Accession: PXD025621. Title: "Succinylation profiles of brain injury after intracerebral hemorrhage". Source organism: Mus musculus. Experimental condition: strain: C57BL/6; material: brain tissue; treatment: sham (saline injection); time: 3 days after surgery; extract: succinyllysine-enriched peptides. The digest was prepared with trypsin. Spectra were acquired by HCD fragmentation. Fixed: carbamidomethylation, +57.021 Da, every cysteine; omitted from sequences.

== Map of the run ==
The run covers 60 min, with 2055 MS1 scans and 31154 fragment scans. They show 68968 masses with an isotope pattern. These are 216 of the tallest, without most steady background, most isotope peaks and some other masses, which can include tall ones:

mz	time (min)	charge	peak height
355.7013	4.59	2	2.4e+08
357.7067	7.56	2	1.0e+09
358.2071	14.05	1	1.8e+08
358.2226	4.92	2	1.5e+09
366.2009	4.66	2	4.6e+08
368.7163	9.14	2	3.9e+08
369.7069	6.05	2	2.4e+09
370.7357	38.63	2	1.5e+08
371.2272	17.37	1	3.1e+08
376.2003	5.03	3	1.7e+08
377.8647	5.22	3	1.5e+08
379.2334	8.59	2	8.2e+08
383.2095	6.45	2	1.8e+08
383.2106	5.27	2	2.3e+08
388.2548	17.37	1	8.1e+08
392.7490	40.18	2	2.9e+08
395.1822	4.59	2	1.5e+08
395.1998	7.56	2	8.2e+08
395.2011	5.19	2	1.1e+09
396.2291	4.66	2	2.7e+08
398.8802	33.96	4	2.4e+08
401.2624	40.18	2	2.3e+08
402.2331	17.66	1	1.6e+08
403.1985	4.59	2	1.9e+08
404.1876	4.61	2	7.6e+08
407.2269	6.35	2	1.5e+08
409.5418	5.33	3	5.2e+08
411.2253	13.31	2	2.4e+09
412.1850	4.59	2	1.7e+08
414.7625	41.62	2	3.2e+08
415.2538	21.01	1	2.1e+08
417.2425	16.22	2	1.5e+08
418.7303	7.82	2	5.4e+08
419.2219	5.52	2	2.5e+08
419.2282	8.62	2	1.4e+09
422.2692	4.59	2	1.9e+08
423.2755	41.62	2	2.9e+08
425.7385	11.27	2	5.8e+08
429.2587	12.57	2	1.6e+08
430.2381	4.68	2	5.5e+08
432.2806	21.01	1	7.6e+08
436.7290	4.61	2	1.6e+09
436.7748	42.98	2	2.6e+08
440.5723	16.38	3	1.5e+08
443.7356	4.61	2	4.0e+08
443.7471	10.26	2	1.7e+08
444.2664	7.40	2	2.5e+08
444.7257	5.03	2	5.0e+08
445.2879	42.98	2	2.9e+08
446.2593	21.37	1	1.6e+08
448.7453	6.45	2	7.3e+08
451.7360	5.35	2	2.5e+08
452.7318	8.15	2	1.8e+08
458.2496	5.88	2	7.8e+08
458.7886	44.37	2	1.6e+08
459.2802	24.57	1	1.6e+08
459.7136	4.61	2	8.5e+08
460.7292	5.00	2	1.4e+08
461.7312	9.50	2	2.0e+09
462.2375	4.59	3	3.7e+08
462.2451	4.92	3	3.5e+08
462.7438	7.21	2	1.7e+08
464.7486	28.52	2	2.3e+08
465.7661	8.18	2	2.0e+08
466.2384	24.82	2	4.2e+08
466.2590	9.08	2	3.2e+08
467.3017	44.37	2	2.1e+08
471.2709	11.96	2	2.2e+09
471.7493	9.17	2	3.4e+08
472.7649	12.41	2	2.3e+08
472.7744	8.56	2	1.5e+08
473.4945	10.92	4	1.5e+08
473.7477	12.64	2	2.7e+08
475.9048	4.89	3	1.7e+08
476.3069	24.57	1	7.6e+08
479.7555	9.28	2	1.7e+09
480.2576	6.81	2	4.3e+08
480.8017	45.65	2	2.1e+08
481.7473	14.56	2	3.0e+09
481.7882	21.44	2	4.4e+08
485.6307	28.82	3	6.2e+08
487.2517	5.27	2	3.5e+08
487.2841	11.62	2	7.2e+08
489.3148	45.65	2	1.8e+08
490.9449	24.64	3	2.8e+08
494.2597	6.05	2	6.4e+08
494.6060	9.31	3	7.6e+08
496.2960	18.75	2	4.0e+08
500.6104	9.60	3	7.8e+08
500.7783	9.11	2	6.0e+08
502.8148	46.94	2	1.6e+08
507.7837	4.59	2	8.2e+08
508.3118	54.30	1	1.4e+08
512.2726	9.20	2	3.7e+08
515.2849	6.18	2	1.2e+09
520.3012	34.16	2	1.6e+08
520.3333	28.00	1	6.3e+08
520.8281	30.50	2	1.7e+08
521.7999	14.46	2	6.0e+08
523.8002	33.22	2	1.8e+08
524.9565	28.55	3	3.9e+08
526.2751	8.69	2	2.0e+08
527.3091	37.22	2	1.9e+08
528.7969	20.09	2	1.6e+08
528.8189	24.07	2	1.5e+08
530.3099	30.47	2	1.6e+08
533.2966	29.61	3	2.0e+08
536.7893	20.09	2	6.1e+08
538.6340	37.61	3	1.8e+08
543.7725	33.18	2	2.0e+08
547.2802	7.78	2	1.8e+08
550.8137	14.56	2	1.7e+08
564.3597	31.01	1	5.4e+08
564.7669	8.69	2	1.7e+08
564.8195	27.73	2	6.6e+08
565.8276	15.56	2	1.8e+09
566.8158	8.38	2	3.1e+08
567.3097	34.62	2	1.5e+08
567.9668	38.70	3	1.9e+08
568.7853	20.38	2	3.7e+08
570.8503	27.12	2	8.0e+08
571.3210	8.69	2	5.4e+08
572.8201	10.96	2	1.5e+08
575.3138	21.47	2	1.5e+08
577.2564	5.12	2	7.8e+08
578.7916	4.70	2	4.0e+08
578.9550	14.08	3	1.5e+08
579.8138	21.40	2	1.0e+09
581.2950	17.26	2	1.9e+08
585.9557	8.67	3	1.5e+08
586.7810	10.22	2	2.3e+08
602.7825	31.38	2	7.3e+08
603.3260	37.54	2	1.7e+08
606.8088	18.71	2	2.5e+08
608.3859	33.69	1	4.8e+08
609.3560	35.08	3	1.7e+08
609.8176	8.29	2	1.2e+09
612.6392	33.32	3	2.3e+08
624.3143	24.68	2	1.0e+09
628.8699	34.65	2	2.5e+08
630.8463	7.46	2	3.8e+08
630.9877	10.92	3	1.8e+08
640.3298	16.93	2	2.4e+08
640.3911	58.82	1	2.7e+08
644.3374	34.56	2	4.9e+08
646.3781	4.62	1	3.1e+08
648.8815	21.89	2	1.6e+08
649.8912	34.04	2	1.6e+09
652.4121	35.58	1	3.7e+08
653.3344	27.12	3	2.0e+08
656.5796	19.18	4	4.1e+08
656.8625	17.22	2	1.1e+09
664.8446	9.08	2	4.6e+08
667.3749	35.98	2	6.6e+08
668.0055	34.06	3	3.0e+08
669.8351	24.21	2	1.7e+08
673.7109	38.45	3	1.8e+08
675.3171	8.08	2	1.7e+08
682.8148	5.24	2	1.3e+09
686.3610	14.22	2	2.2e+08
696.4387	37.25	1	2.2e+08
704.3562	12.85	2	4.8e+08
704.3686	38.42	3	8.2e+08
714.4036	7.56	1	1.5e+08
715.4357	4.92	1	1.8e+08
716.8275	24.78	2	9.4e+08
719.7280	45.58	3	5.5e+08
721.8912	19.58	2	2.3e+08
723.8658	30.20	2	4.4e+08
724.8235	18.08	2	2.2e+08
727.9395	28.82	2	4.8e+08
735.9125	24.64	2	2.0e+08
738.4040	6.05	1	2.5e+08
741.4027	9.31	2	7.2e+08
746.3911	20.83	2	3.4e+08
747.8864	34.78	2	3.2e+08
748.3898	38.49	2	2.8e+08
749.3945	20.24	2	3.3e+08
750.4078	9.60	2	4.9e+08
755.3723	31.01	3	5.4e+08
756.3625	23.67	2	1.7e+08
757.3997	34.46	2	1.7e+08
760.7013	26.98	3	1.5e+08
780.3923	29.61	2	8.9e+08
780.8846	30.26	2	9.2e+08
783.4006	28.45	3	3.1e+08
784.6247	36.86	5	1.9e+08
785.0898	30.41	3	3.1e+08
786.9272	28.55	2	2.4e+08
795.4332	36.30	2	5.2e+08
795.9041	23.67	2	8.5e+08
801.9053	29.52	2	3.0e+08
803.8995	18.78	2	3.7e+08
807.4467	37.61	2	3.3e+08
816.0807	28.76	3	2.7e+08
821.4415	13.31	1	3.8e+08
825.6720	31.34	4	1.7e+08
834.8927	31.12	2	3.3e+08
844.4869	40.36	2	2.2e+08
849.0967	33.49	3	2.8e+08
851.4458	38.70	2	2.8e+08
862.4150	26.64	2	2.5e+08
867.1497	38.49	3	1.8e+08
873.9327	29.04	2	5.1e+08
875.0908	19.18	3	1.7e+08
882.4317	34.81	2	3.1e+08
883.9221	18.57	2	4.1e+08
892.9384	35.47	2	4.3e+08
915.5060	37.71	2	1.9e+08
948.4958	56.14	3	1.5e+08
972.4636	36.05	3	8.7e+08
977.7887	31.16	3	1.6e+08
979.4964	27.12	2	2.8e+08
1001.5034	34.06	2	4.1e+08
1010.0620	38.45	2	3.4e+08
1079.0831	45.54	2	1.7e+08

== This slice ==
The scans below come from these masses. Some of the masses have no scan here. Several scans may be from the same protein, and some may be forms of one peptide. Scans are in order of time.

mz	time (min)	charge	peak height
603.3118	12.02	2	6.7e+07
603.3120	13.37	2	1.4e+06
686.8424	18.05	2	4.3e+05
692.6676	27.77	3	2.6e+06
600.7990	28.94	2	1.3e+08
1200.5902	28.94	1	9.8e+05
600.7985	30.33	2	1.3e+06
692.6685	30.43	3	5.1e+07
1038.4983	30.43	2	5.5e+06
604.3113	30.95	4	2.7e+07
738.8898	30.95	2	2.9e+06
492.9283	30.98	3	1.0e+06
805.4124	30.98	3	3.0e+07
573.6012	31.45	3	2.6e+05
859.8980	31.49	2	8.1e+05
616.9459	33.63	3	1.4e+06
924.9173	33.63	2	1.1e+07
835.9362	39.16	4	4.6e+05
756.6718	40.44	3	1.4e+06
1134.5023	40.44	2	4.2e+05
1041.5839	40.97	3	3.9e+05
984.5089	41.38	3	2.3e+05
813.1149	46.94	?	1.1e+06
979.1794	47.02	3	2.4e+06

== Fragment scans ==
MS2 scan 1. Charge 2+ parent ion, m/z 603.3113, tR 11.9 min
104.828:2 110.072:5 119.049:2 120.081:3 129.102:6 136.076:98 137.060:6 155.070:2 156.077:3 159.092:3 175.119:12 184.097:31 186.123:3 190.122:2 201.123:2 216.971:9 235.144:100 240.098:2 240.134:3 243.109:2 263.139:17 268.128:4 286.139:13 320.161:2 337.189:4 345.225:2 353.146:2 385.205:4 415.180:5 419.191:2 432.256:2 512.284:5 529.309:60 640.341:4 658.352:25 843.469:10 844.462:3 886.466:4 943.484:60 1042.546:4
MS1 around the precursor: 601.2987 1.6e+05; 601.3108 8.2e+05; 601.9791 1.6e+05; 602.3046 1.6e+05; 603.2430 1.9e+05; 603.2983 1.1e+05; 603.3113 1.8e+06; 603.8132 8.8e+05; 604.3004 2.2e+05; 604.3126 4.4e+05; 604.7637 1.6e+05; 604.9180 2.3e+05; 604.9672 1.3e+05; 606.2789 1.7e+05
Possible identities: {"YVGK[Succinyl]EPSGLR": 0.99}
Protein: Glutaminase kidney isoform, mitochondrial (Gls, D3Z7P3)
Marked peaks:
y1	175.119
y3	345.225
y4	432.256
y5	529.309
y6	658.352
y7	886.466
y8	943.484
y9	1042.546
b2	263.139
b3	320.161
y5-17	512.284
y6-18	640.341
a2	235.144
int GK[Succinyl]	286.139
int VGK[Succinyl]	385.205
int GK[Succinyl]E	415.180
Imm-Y	136.076

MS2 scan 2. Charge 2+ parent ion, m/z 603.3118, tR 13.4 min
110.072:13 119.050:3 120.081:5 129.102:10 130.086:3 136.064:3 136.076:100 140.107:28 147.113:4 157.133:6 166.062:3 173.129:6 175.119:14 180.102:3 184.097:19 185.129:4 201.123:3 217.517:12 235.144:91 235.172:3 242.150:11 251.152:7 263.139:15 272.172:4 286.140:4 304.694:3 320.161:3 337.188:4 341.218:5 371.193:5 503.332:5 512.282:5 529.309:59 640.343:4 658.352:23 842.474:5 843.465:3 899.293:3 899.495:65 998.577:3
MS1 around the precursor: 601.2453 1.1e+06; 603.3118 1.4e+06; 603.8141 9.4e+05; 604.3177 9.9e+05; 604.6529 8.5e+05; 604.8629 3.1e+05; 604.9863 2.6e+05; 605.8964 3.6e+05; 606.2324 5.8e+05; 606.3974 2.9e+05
The same precursor as scan 1. Shared peaks include that scan's b2, b3, y1, y5 and y6.
Possible identities: {"YVGK[Succinyl]EPSGLR": 0.99}
Protein: Glutaminase kidney isoform, mitochondrial (Gls, D3Z7P3)
Marked peaks:
y1	175.119
y5	529.309
y6	658.352
b2	263.139
b3	320.161
y5-17	512.282
y6-18	640.343
a2	235.144
int GK[Succinyl]	286.140
Imm-Y	136.076

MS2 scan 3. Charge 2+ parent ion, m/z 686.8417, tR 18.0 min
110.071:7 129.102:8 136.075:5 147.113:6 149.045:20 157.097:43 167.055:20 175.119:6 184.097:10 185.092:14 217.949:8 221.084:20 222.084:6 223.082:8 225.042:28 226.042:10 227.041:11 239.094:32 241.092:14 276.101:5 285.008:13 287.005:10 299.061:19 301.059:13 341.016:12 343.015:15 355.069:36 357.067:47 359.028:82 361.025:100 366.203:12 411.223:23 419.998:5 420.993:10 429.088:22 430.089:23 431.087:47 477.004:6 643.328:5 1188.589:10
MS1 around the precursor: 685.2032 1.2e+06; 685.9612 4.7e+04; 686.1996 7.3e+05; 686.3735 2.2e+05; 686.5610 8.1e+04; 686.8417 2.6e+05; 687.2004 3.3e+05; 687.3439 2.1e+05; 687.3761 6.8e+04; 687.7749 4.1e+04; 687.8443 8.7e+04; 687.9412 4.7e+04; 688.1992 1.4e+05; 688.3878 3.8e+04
Possible identities: {"SPPLDK[Succinyl]MGNSVK": 0.35, "something unlisted": 0.65}
Protein: Glutaminase kidney isoform, mitochondrial (Gls, D3Z7P3), if the peptide is right
Marked peaks:
y1	147.113
y10	1188.589
y11(2+)	643.328
b2	185.092
y1-18	129.102
a2	157.097

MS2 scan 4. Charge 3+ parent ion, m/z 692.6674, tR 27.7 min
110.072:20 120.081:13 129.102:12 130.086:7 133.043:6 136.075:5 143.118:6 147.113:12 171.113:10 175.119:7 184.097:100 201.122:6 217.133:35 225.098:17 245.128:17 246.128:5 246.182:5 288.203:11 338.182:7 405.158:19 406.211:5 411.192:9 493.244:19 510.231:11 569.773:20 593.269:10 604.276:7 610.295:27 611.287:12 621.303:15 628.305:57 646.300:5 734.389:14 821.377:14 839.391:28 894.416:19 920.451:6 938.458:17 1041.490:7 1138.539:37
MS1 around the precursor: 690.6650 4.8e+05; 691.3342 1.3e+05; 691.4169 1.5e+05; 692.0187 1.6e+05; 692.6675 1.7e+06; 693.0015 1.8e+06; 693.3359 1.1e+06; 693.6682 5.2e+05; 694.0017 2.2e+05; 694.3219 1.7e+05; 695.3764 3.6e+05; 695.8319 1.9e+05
Possible identities: {"HSIGDTK[Succinyl]VPFCLQSCVK": 0.90}
Protein: Glutaminase kidney isoform, mitochondrial (Gls, D3Z7P3)
Marked peaks:
y1	147.113
y2	246.182
y3	406.211
y4	493.244
y5	621.303
y6	734.389
y7	894.416
y8	1041.490
y9	1138.539
y9(2+)	569.773
b2	225.098
b3	338.182
b5	510.231
b7	839.391
b8	938.458
y1-18	129.102
y1-17	130.086
y5-17	604.276
b6-18	593.269
b7-18	821.377
b7-18(2+)	411.192
b8-18	920.451
int IG-28	143.118
int IG	171.113
int SI	201.122
int PF-28	217.133
int PF	245.128
int PFC	405.158
int PFCLQ	646.300
Imm-H	110.072
Imm-F	120.081
Imm-C(cam)	133.043

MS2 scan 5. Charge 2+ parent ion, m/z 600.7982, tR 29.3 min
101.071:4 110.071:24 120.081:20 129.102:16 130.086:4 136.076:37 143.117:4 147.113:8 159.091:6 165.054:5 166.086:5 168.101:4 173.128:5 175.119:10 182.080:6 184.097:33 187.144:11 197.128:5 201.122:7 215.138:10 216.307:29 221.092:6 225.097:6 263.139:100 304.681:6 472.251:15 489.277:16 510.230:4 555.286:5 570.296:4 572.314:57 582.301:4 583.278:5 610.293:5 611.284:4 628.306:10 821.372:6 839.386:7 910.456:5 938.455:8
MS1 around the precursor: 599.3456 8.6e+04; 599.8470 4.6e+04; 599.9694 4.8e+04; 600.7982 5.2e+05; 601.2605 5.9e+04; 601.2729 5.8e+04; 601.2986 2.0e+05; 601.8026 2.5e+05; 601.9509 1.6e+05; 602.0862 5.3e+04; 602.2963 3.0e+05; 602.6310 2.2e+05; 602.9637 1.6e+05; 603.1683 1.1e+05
Relative to scan 4, the neutral mass is about 875.40 Da lighter. Shared peaks include scan 4's b2, b5, b7 and b8. Shifted by that mass: scan 4's y8 to 166.086 (y1 here), y9 to 263.139 (y2 here).
Possible identities: {"HSIGDTK[Succinyl]VPF": 0.90}
Protein: Glutaminase kidney isoform, mitochondrial (Gls, D3Z7P3)
Marked peaks:
y1	166.086
y2	263.139
b2	225.097
b5	510.230
b6	611.284
b7	839.386
b8	938.455
b7-18	821.372
a6	583.278
a8	910.456
Imm-H	110.071
Imm-F	120.081

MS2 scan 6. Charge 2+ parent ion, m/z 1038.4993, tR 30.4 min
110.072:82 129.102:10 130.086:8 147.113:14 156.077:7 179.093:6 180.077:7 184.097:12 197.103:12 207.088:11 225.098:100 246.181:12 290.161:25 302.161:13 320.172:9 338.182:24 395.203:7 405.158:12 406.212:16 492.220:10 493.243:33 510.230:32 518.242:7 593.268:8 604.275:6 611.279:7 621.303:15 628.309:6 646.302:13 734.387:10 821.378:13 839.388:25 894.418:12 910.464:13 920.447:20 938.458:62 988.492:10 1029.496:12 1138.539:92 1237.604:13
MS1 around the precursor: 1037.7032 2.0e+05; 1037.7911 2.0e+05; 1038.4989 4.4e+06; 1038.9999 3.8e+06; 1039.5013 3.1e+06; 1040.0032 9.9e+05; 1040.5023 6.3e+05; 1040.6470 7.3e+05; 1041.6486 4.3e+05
Same neutral mass as scan 4, at another charge, but 3 min later. The peaks in common include that scan's y1, y2, y3, y4, y5, y6, y7 and y9.
Possible identities: {"HSIGDTK[Succinyl]VPFCLQSCVK": 0.90}
Protein: Glutaminase kidney isoform, mitochondrial (Gls, D3Z7P3)
Marked peaks:
y1	147.113
y2	246.181
y3	406.212
y4	493.243
y5	621.303
y6	734.387
y7	894.418
y9	1138.539
y10	1237.604
b2	225.098
b3	338.182
b4	395.203
b5	510.230
b6	611.279
b7	839.388
b8	938.458
y1-18	129.102
y1-17	130.086
y5-17	604.275
b2-18	207.088
b3-18	320.172
b5-18	492.220
b6-18	593.268
b7-18	821.378
b8-18	920.447
a2	197.103
a8	910.464
precursor-18(2+)	1029.496
int PFC	405.158
int PFCL	518.242
int PFCLQ	646.302
Imm-H	110.072

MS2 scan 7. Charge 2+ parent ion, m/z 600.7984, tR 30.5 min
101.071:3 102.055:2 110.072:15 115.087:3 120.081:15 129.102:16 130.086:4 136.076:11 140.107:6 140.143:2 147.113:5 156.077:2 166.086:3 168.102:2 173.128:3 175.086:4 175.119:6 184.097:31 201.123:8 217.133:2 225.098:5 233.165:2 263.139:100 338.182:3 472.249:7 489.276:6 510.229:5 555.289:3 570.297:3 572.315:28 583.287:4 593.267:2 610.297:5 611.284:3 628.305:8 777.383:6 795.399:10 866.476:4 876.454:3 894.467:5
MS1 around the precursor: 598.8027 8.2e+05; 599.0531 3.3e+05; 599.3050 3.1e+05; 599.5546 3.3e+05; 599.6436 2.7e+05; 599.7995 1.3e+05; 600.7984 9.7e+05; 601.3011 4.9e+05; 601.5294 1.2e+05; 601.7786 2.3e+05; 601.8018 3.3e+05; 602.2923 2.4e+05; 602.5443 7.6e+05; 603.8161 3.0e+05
The same precursor as scan 5. Shared peaks include that scan's b2, b5, b6, y1 and y2.
Possible identities: {"HSIGDTK[Succinyl]VPF": 0.90}
Protein: Glutaminase kidney isoform, mitochondrial (Gls, D3Z7P3)
Marked peaks:
y1	166.086
y2	263.139
b2	225.098
b3	338.182
b5	510.229
b6	611.284
b6-18	593.267
a6	583.287
int SI-28	173.128
int SI	201.123
Imm-H	110.072
Imm-F	120.081

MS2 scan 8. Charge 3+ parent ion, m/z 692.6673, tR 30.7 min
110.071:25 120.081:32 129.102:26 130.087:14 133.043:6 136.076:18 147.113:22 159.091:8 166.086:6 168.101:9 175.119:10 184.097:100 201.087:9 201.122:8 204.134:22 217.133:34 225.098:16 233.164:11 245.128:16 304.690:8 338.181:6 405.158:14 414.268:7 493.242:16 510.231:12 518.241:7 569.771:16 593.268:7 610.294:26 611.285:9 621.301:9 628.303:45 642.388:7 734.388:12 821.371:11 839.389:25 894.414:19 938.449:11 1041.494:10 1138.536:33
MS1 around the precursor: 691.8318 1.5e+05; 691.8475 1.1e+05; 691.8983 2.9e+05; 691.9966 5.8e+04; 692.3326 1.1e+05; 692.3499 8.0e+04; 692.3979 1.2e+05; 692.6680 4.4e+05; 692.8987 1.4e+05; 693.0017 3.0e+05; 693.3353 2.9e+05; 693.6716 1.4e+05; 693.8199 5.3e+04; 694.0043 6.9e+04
Same precursor as scan 4, but 3 min later. The peaks in common include scan 4's y1, y4, y5, y6, y7, y8, y9 and y9(2+).
Possible identities: {"HSIGDTK[Succinyl]VPFCLQSCVK": 0.90}
Protein: Glutaminase kidney isoform, mitochondrial (Gls, D3Z7P3)
Marked peaks:
y1	147.113
y4	493.242
y5	621.301
y6	734.388
y7	894.414
y8	1041.494
y9	1138.536
y9(2+)	569.771
b2	225.098
b3	338.181
b5	510.231
b6	611.285
b7	839.389
b8	938.449
y1-18	129.102
y1-17	130.087
y10-18(2+)	610.294
b6-18	593.268
b7-18	821.371
int SI	201.122
int PF-28	217.133
int PF	245.128
int PFC	405.158
int PFCL	518.241
Imm-H	110.071
Imm-F	120.081
Imm-C(cam)	133.043

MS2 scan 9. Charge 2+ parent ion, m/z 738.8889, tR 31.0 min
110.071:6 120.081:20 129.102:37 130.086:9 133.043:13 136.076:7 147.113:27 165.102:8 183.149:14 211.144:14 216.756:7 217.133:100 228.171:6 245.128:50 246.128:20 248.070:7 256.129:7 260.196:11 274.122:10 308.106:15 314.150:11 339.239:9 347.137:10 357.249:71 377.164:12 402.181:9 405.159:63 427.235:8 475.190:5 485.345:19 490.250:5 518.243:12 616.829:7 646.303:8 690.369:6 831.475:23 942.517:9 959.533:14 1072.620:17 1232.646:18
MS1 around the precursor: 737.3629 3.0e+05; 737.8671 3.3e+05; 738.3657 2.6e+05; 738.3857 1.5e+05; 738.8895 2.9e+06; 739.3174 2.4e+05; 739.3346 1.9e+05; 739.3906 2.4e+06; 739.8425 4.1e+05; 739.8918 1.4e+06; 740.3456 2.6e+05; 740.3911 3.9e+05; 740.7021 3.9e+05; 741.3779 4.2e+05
Possible identities: {"PFCLQSCVKPLK": 0.99}
Protein: Glutaminase kidney isoform, mitochondrial (Gls, D3Z7P3)
Marked peaks:
y1	147.113
y2	260.196
y3	357.249
y4	485.345
y7	831.475
y8	959.533
y9	1072.620
y10	1232.646
y10(2+)	616.829
y11(2+)	690.369
b2	245.128
b3	405.159
b4	518.243
b5	646.303
y1-18	129.102
y1-17	130.086
y3-18	339.239
a2	217.133
a3	377.164
a4	490.250
int PL-28	183.149
int PL	211.144
int VK	228.171
int CL-28	246.128
int SC	248.070
int CL	274.122
int FC	308.106
int SCV	347.137
int CLQ	402.181
Imm-F	120.081
Imm-C(cam)	133.043

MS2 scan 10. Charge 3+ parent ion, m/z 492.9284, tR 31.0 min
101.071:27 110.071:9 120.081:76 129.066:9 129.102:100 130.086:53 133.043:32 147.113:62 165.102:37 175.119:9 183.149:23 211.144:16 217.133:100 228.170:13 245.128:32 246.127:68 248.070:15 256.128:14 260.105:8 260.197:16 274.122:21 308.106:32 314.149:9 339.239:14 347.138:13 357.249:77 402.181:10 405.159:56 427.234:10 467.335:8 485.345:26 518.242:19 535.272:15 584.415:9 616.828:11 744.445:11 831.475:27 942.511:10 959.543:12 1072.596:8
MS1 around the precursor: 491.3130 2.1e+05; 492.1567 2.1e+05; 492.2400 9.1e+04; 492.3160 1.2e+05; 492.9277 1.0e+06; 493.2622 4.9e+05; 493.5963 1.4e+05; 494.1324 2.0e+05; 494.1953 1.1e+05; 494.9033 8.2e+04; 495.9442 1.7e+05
Same neutral mass as scan 9, in a different charge state and at about the same time. The peaks in common include scan 9's b4, y1, y2, y3, y4, y7, y8 and y10(2+).
Possible identities: {"PFCLQSCVKPLK": 0.99}
Protein: Glutaminase kidney isoform, mitochondrial (Gls, D3Z7P3)
Marked peaks:
y1	147.113
y2	260.197
y3	357.249
y4	485.345
y5	584.415
y6	744.445
y7	831.475
y8	959.543
y10(2+)	616.828
b2	245.128
b3	405.159
b4	518.242
y1-18	129.102
y1-17	130.086
y3-18	339.239
y4-18	467.335
y8-17	942.511
a2	217.133
int PL-28	183.149
int PL	211.144
int VK	228.170
int CL-28	246.127
int SC	248.070
int CV	260.105
int CL	274.122
int FC	308.106
int SCV	347.138
int CLQ	402.181
Imm-Q	101.071
Imm-F	120.081
Imm-C(cam)	133.043

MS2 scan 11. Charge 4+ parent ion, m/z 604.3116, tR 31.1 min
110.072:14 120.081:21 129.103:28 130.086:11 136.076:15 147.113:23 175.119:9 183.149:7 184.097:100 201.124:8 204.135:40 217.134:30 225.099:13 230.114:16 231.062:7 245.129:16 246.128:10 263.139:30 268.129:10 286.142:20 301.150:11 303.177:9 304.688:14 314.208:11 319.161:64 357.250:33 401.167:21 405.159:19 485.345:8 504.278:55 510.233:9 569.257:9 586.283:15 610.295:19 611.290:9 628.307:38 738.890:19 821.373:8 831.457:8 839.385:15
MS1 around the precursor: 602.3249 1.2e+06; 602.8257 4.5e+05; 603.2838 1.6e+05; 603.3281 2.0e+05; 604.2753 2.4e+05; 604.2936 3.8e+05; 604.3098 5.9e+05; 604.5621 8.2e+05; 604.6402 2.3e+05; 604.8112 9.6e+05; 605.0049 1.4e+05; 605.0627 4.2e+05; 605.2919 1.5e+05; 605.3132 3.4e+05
Compared with scan 6, the neutral mass is about 338.23 Da heavier. The peaks in common include scan 6's b2, b5, b7 and y1.
Possible identities: {"HSIGDTK[Succinyl]VPFCLQSCVKPLK": 0.90}
Protein: Glutaminase kidney isoform, mitochondrial (Gls, D3Z7P3)
Marked peaks:
y1	147.113
y3	357.250
y4	485.345
y12(2+)	738.890
b2	225.099
b5	510.233
b7	839.385
y1-18	129.103
y1-17	130.086
b7-18	821.373
int IGD	286.142
int PFC	405.159
Imm-H	110.072
Imm-F	120.081

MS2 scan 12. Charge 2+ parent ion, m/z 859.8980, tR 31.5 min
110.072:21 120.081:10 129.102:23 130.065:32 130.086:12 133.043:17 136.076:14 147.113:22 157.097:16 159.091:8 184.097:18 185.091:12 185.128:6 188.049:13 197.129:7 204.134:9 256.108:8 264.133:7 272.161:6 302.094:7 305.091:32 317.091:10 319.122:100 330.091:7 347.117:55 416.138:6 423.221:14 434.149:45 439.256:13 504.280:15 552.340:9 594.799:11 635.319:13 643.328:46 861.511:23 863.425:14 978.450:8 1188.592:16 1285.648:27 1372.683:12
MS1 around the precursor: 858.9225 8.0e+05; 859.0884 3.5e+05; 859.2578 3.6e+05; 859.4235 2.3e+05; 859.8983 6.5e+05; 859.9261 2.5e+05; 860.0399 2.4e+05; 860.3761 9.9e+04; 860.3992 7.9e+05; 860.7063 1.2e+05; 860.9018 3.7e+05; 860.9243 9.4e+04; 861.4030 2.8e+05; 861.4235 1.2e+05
Possible identities: {"CWSPPLDK[Succinyl]MGNSVK": 0.90}
Protein: Glutaminase kidney isoform, mitochondrial (Gls, D3Z7P3)
Marked peaks:
y1	147.113
y5	504.280
y6	635.319
y7	863.425
y8	978.450
y10	1188.592
y10(2+)	594.799
y11	1285.648
y11(2+)	643.328
y12	1372.683
b2	347.117
b3	434.149
y1-18	129.102
y1-17	130.086
b3-18	416.138
a1	133.043
a2	319.122
int SP-28	157.097
int SP	185.091
int PPLD	423.221
Imm-W	159.091

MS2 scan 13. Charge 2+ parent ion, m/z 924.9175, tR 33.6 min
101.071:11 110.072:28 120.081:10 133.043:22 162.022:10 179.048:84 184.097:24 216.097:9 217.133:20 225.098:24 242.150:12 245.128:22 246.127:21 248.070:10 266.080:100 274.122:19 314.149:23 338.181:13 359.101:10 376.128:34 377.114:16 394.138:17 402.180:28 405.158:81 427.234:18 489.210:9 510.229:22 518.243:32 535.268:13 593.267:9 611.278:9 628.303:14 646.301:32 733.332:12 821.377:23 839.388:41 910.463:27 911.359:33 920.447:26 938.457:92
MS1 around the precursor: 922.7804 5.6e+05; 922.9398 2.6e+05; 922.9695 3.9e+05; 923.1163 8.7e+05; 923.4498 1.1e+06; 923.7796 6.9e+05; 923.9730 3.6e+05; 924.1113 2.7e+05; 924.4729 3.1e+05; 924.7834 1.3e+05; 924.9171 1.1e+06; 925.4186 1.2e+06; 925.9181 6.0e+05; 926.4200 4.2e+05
Compared with scan 8, this peptide measures about 227.16 Da lighter. The peaks in common include scan 8's b2, b3, b5, b6, b7 and b8. Shifted by that mass: that scan's y4 to 266.080 (y2 here), y5 to 394.138 (y3 here).
Possible identities: {"HSIGDTK[Succinyl]VPFCLQSC": 0.90}
Protein: Glutaminase kidney isoform, mitochondrial (Gls, D3Z7P3)
Marked peaks:
y1	179.048
y2	266.080
y3	394.138
b2	225.098
b3	338.181
b5	510.229
b6	611.278
b7	839.388
b8	938.457
y2-18	248.070
y3-18	376.128
y3-17	377.114
y4-18	489.210
b6-18	593.267
b7-18	821.377
b8-18	920.447
a8	910.463
int QS	216.097
int PF-28	217.133
int LQ	242.150
int PF	245.128
int CL-28	246.127
int CL	274.122
int CLQ	402.180
int PFC	405.158
int PFCL	518.243
int PFCLQ	646.301
int PFCLQS	733.332
Imm-Q	101.071
Imm-H	110.072
Imm-F	120.081
Imm-C(cam)	133.043

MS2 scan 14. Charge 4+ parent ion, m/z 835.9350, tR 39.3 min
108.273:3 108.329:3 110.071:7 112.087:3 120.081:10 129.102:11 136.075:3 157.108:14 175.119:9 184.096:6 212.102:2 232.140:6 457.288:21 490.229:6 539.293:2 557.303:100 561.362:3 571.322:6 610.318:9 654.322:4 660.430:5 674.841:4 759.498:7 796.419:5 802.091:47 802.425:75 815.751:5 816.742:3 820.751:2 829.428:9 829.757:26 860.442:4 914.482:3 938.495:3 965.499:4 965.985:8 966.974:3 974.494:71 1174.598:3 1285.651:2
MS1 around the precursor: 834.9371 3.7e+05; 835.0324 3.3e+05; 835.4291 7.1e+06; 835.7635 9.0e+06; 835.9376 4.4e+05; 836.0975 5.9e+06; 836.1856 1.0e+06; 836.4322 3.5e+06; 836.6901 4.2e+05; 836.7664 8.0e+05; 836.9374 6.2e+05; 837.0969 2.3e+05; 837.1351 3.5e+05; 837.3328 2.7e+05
Possible identities: {"FNK[Succinyl]LFLNEDDKPHNPM[Oxidation]VNAGAIVVTSLIK": 0.60, "something unlisted": 0.40}
Protein: Glutaminase kidney isoform, mitochondrial (Gls, D3Z7P3), if the peptide is right
Marked peaks:
y5	561.362
y6	660.430
y7	759.498
b3	490.229
y1-18	129.102
Imm-H	110.071
Imm-F	120.081

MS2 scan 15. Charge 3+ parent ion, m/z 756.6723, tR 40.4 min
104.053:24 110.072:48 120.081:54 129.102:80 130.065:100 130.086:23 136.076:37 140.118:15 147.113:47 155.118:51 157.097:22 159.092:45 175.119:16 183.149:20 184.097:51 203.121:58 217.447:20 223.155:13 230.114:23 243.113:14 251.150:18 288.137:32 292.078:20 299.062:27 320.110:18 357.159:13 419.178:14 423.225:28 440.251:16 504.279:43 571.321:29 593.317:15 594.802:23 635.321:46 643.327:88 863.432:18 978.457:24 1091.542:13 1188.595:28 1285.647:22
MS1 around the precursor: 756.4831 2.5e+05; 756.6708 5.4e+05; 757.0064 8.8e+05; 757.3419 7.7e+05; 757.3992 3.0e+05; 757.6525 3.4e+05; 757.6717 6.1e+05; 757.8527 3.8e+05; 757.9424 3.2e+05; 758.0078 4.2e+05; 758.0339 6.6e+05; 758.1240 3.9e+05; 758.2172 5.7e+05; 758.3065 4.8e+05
Compared with scan 12, the neutral mass is about 549.21 Da heavier. Shared peaks include scan 12's y5, y6, y7, y8, y10, y10(2+), y11 and y11(2+).
Possible identities: {"VMGMMCWSPPLDK[Succinyl]MGNSVK": 0.90}
Protein: Glutaminase kidney isoform, mitochondrial (Gls, D3Z7P3)
Marked peaks:
y1	147.113
y5	504.279
y6	635.321
y7	863.432
y8	978.457
y9	1091.542
y10	1188.595
y10(2+)	594.802
y11	1285.647
y11(2+)	643.327
b3	288.137
b4	419.178
y1-18	129.102
y1-17	130.086
a2	203.121
int MC	292.078
int MGM	320.110
int PPLD	423.225
Imm-M	104.053
Imm-W	159.092

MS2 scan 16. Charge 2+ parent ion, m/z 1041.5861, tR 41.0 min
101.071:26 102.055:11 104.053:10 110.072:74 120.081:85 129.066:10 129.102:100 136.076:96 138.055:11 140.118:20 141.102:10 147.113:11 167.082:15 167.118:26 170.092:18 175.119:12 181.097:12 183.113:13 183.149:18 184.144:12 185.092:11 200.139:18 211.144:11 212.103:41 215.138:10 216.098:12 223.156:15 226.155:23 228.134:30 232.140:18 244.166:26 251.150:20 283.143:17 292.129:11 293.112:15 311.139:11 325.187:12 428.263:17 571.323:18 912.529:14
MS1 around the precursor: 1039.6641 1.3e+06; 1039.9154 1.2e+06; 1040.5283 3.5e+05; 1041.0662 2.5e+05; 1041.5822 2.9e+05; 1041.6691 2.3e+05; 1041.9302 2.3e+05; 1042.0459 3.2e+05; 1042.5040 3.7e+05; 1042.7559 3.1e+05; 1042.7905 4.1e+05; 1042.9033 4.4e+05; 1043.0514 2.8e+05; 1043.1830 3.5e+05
Possible identities: unassigned

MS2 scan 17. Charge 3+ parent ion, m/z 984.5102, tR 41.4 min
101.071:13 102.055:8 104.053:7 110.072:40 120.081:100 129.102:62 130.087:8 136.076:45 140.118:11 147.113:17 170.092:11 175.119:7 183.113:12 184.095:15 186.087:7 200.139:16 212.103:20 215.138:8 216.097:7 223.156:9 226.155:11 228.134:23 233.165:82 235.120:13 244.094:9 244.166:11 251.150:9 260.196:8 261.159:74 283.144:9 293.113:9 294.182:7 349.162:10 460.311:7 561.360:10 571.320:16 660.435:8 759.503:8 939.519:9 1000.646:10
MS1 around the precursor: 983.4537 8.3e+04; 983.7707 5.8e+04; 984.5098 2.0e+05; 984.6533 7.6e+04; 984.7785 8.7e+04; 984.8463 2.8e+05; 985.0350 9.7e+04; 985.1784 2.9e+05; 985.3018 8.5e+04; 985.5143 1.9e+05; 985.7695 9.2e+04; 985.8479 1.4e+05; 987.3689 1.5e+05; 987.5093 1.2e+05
Possible identities: {"LFLNEDDK[Succinyl]PHNPM[Oxidation]VNAGAIVVTSLIK": 0.90}
Protein: Glutaminase kidney isoform, mitochondrial (Gls, D3Z7P3)
Marked peaks:
y1	147.113
y2	260.196
y4	460.311
y5	561.360
y6	660.435
y7	759.503
y10	1000.646
b2	261.159
y1-18	129.102
y1-17	130.087
a2	233.165
int NA	186.087
int LN-28	200.139
int NP	212.103
int NE-28	216.097
int LN	228.134
int PH	235.120
int NE	244.094
int PHN	349.162
Imm-E	102.055
Imm-M	104.053
Imm-H	110.072
Imm-F	120.081

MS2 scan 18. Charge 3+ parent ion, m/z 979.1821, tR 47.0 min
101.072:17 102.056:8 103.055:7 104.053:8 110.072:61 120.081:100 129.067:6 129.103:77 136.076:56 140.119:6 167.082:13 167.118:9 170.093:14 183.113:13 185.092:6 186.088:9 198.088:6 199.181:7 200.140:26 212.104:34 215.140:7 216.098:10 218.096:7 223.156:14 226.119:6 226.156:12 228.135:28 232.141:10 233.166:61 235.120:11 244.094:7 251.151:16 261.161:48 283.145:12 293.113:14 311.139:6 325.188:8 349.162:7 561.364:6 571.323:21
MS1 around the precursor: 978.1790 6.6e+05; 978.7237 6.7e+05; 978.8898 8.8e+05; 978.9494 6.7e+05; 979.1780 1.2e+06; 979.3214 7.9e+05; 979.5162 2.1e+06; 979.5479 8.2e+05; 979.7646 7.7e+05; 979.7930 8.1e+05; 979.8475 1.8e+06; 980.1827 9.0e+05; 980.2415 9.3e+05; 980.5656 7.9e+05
Possible identities: {"LFLNEDDKPHNPMVNAGAIVVTSLIK[Succinyl]": 0.50, "LFLNEDDK[Succinyl]PHNPMVNAGAIVVTSLIK": 0.10, "something unlisted": 0.40}
Protein: Glutaminase kidney isoform, mitochondrial (Gls, D3Z7P3), if the peptide is right
Marked peaks for the first candidate:
b2	261.161
a2	233.166
int PHN	349.162
Imm-E	102.056
Imm-M	104.053
Imm-H	110.072
Imm-F	120.081

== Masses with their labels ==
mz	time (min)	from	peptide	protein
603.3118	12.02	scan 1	YVGK[Succinyl]EPSGLR	Gls
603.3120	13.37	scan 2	YVGK[Succinyl]EPSGLR	Gls
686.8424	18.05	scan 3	SPPLDK[Succinyl]MGNSVK (only a guess)	Gls, if the peptide is right
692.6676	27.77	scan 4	HSIGDTK[Succinyl]VPFCLQSCVK	Gls
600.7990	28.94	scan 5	HSIGDTK[Succinyl]VPF	Gls
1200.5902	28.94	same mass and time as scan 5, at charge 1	HSIGDTK[Succinyl]VPF	Gls
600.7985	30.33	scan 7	HSIGDTK[Succinyl]VPF	Gls
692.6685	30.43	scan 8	HSIGDTK[Succinyl]VPFCLQSCVK	Gls
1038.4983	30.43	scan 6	HSIGDTK[Succinyl]VPFCLQSCVK	Gls
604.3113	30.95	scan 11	HSIGDTK[Succinyl]VPFCLQSCVKPLK	Gls
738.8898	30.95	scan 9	PFCLQSCVKPLK	Gls
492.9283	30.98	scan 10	PFCLQSCVKPLK	Gls
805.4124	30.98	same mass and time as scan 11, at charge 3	HSIGDTK[Succinyl]VPFCLQSCVKPLK	Gls
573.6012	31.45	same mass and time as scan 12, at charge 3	CWSPPLDK[Succinyl]MGNSVK	Gls
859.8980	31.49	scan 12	CWSPPLDK[Succinyl]MGNSVK	Gls
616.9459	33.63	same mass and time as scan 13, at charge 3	HSIGDTK[Succinyl]VPFCLQSC	Gls
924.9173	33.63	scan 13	HSIGDTK[Succinyl]VPFCLQSC	Gls
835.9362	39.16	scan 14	FNK[Succinyl]LFLNEDDKPHNPM[Oxidation]VNAGAIVVTSLIK (uncertain)	Gls, if the peptide is right
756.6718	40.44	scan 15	VMGMMCWSPPLDK[Succinyl]MGNSVK	Gls
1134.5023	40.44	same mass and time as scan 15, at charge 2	VMGMMCWSPPLDK[Succinyl]MGNSVK	Gls
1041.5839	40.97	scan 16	unassigned	-
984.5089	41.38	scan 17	LFLNEDDK[Succinyl]PHNPM[Oxidation]VNAGAIVVTSLIK	Gls
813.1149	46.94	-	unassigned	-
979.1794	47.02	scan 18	LFLNEDDKPHNPMVNAGAIVVTSLIK[Succinyl] (uncertain)	Gls, if the peptide is right

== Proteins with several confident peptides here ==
- Scans 1, 2, 4, 5, 6, 7, 8, 9, 10, 11, 12, 13, 15 and 17: 9 peptides of Glutaminase kidney isoform, mitochondrial (Gls, D3Z7P3). These scans cover residues 278-297, 313-322, 326-351 and 500-518 of its 674 residues. Scans 3, 14 and 18 may belong here too.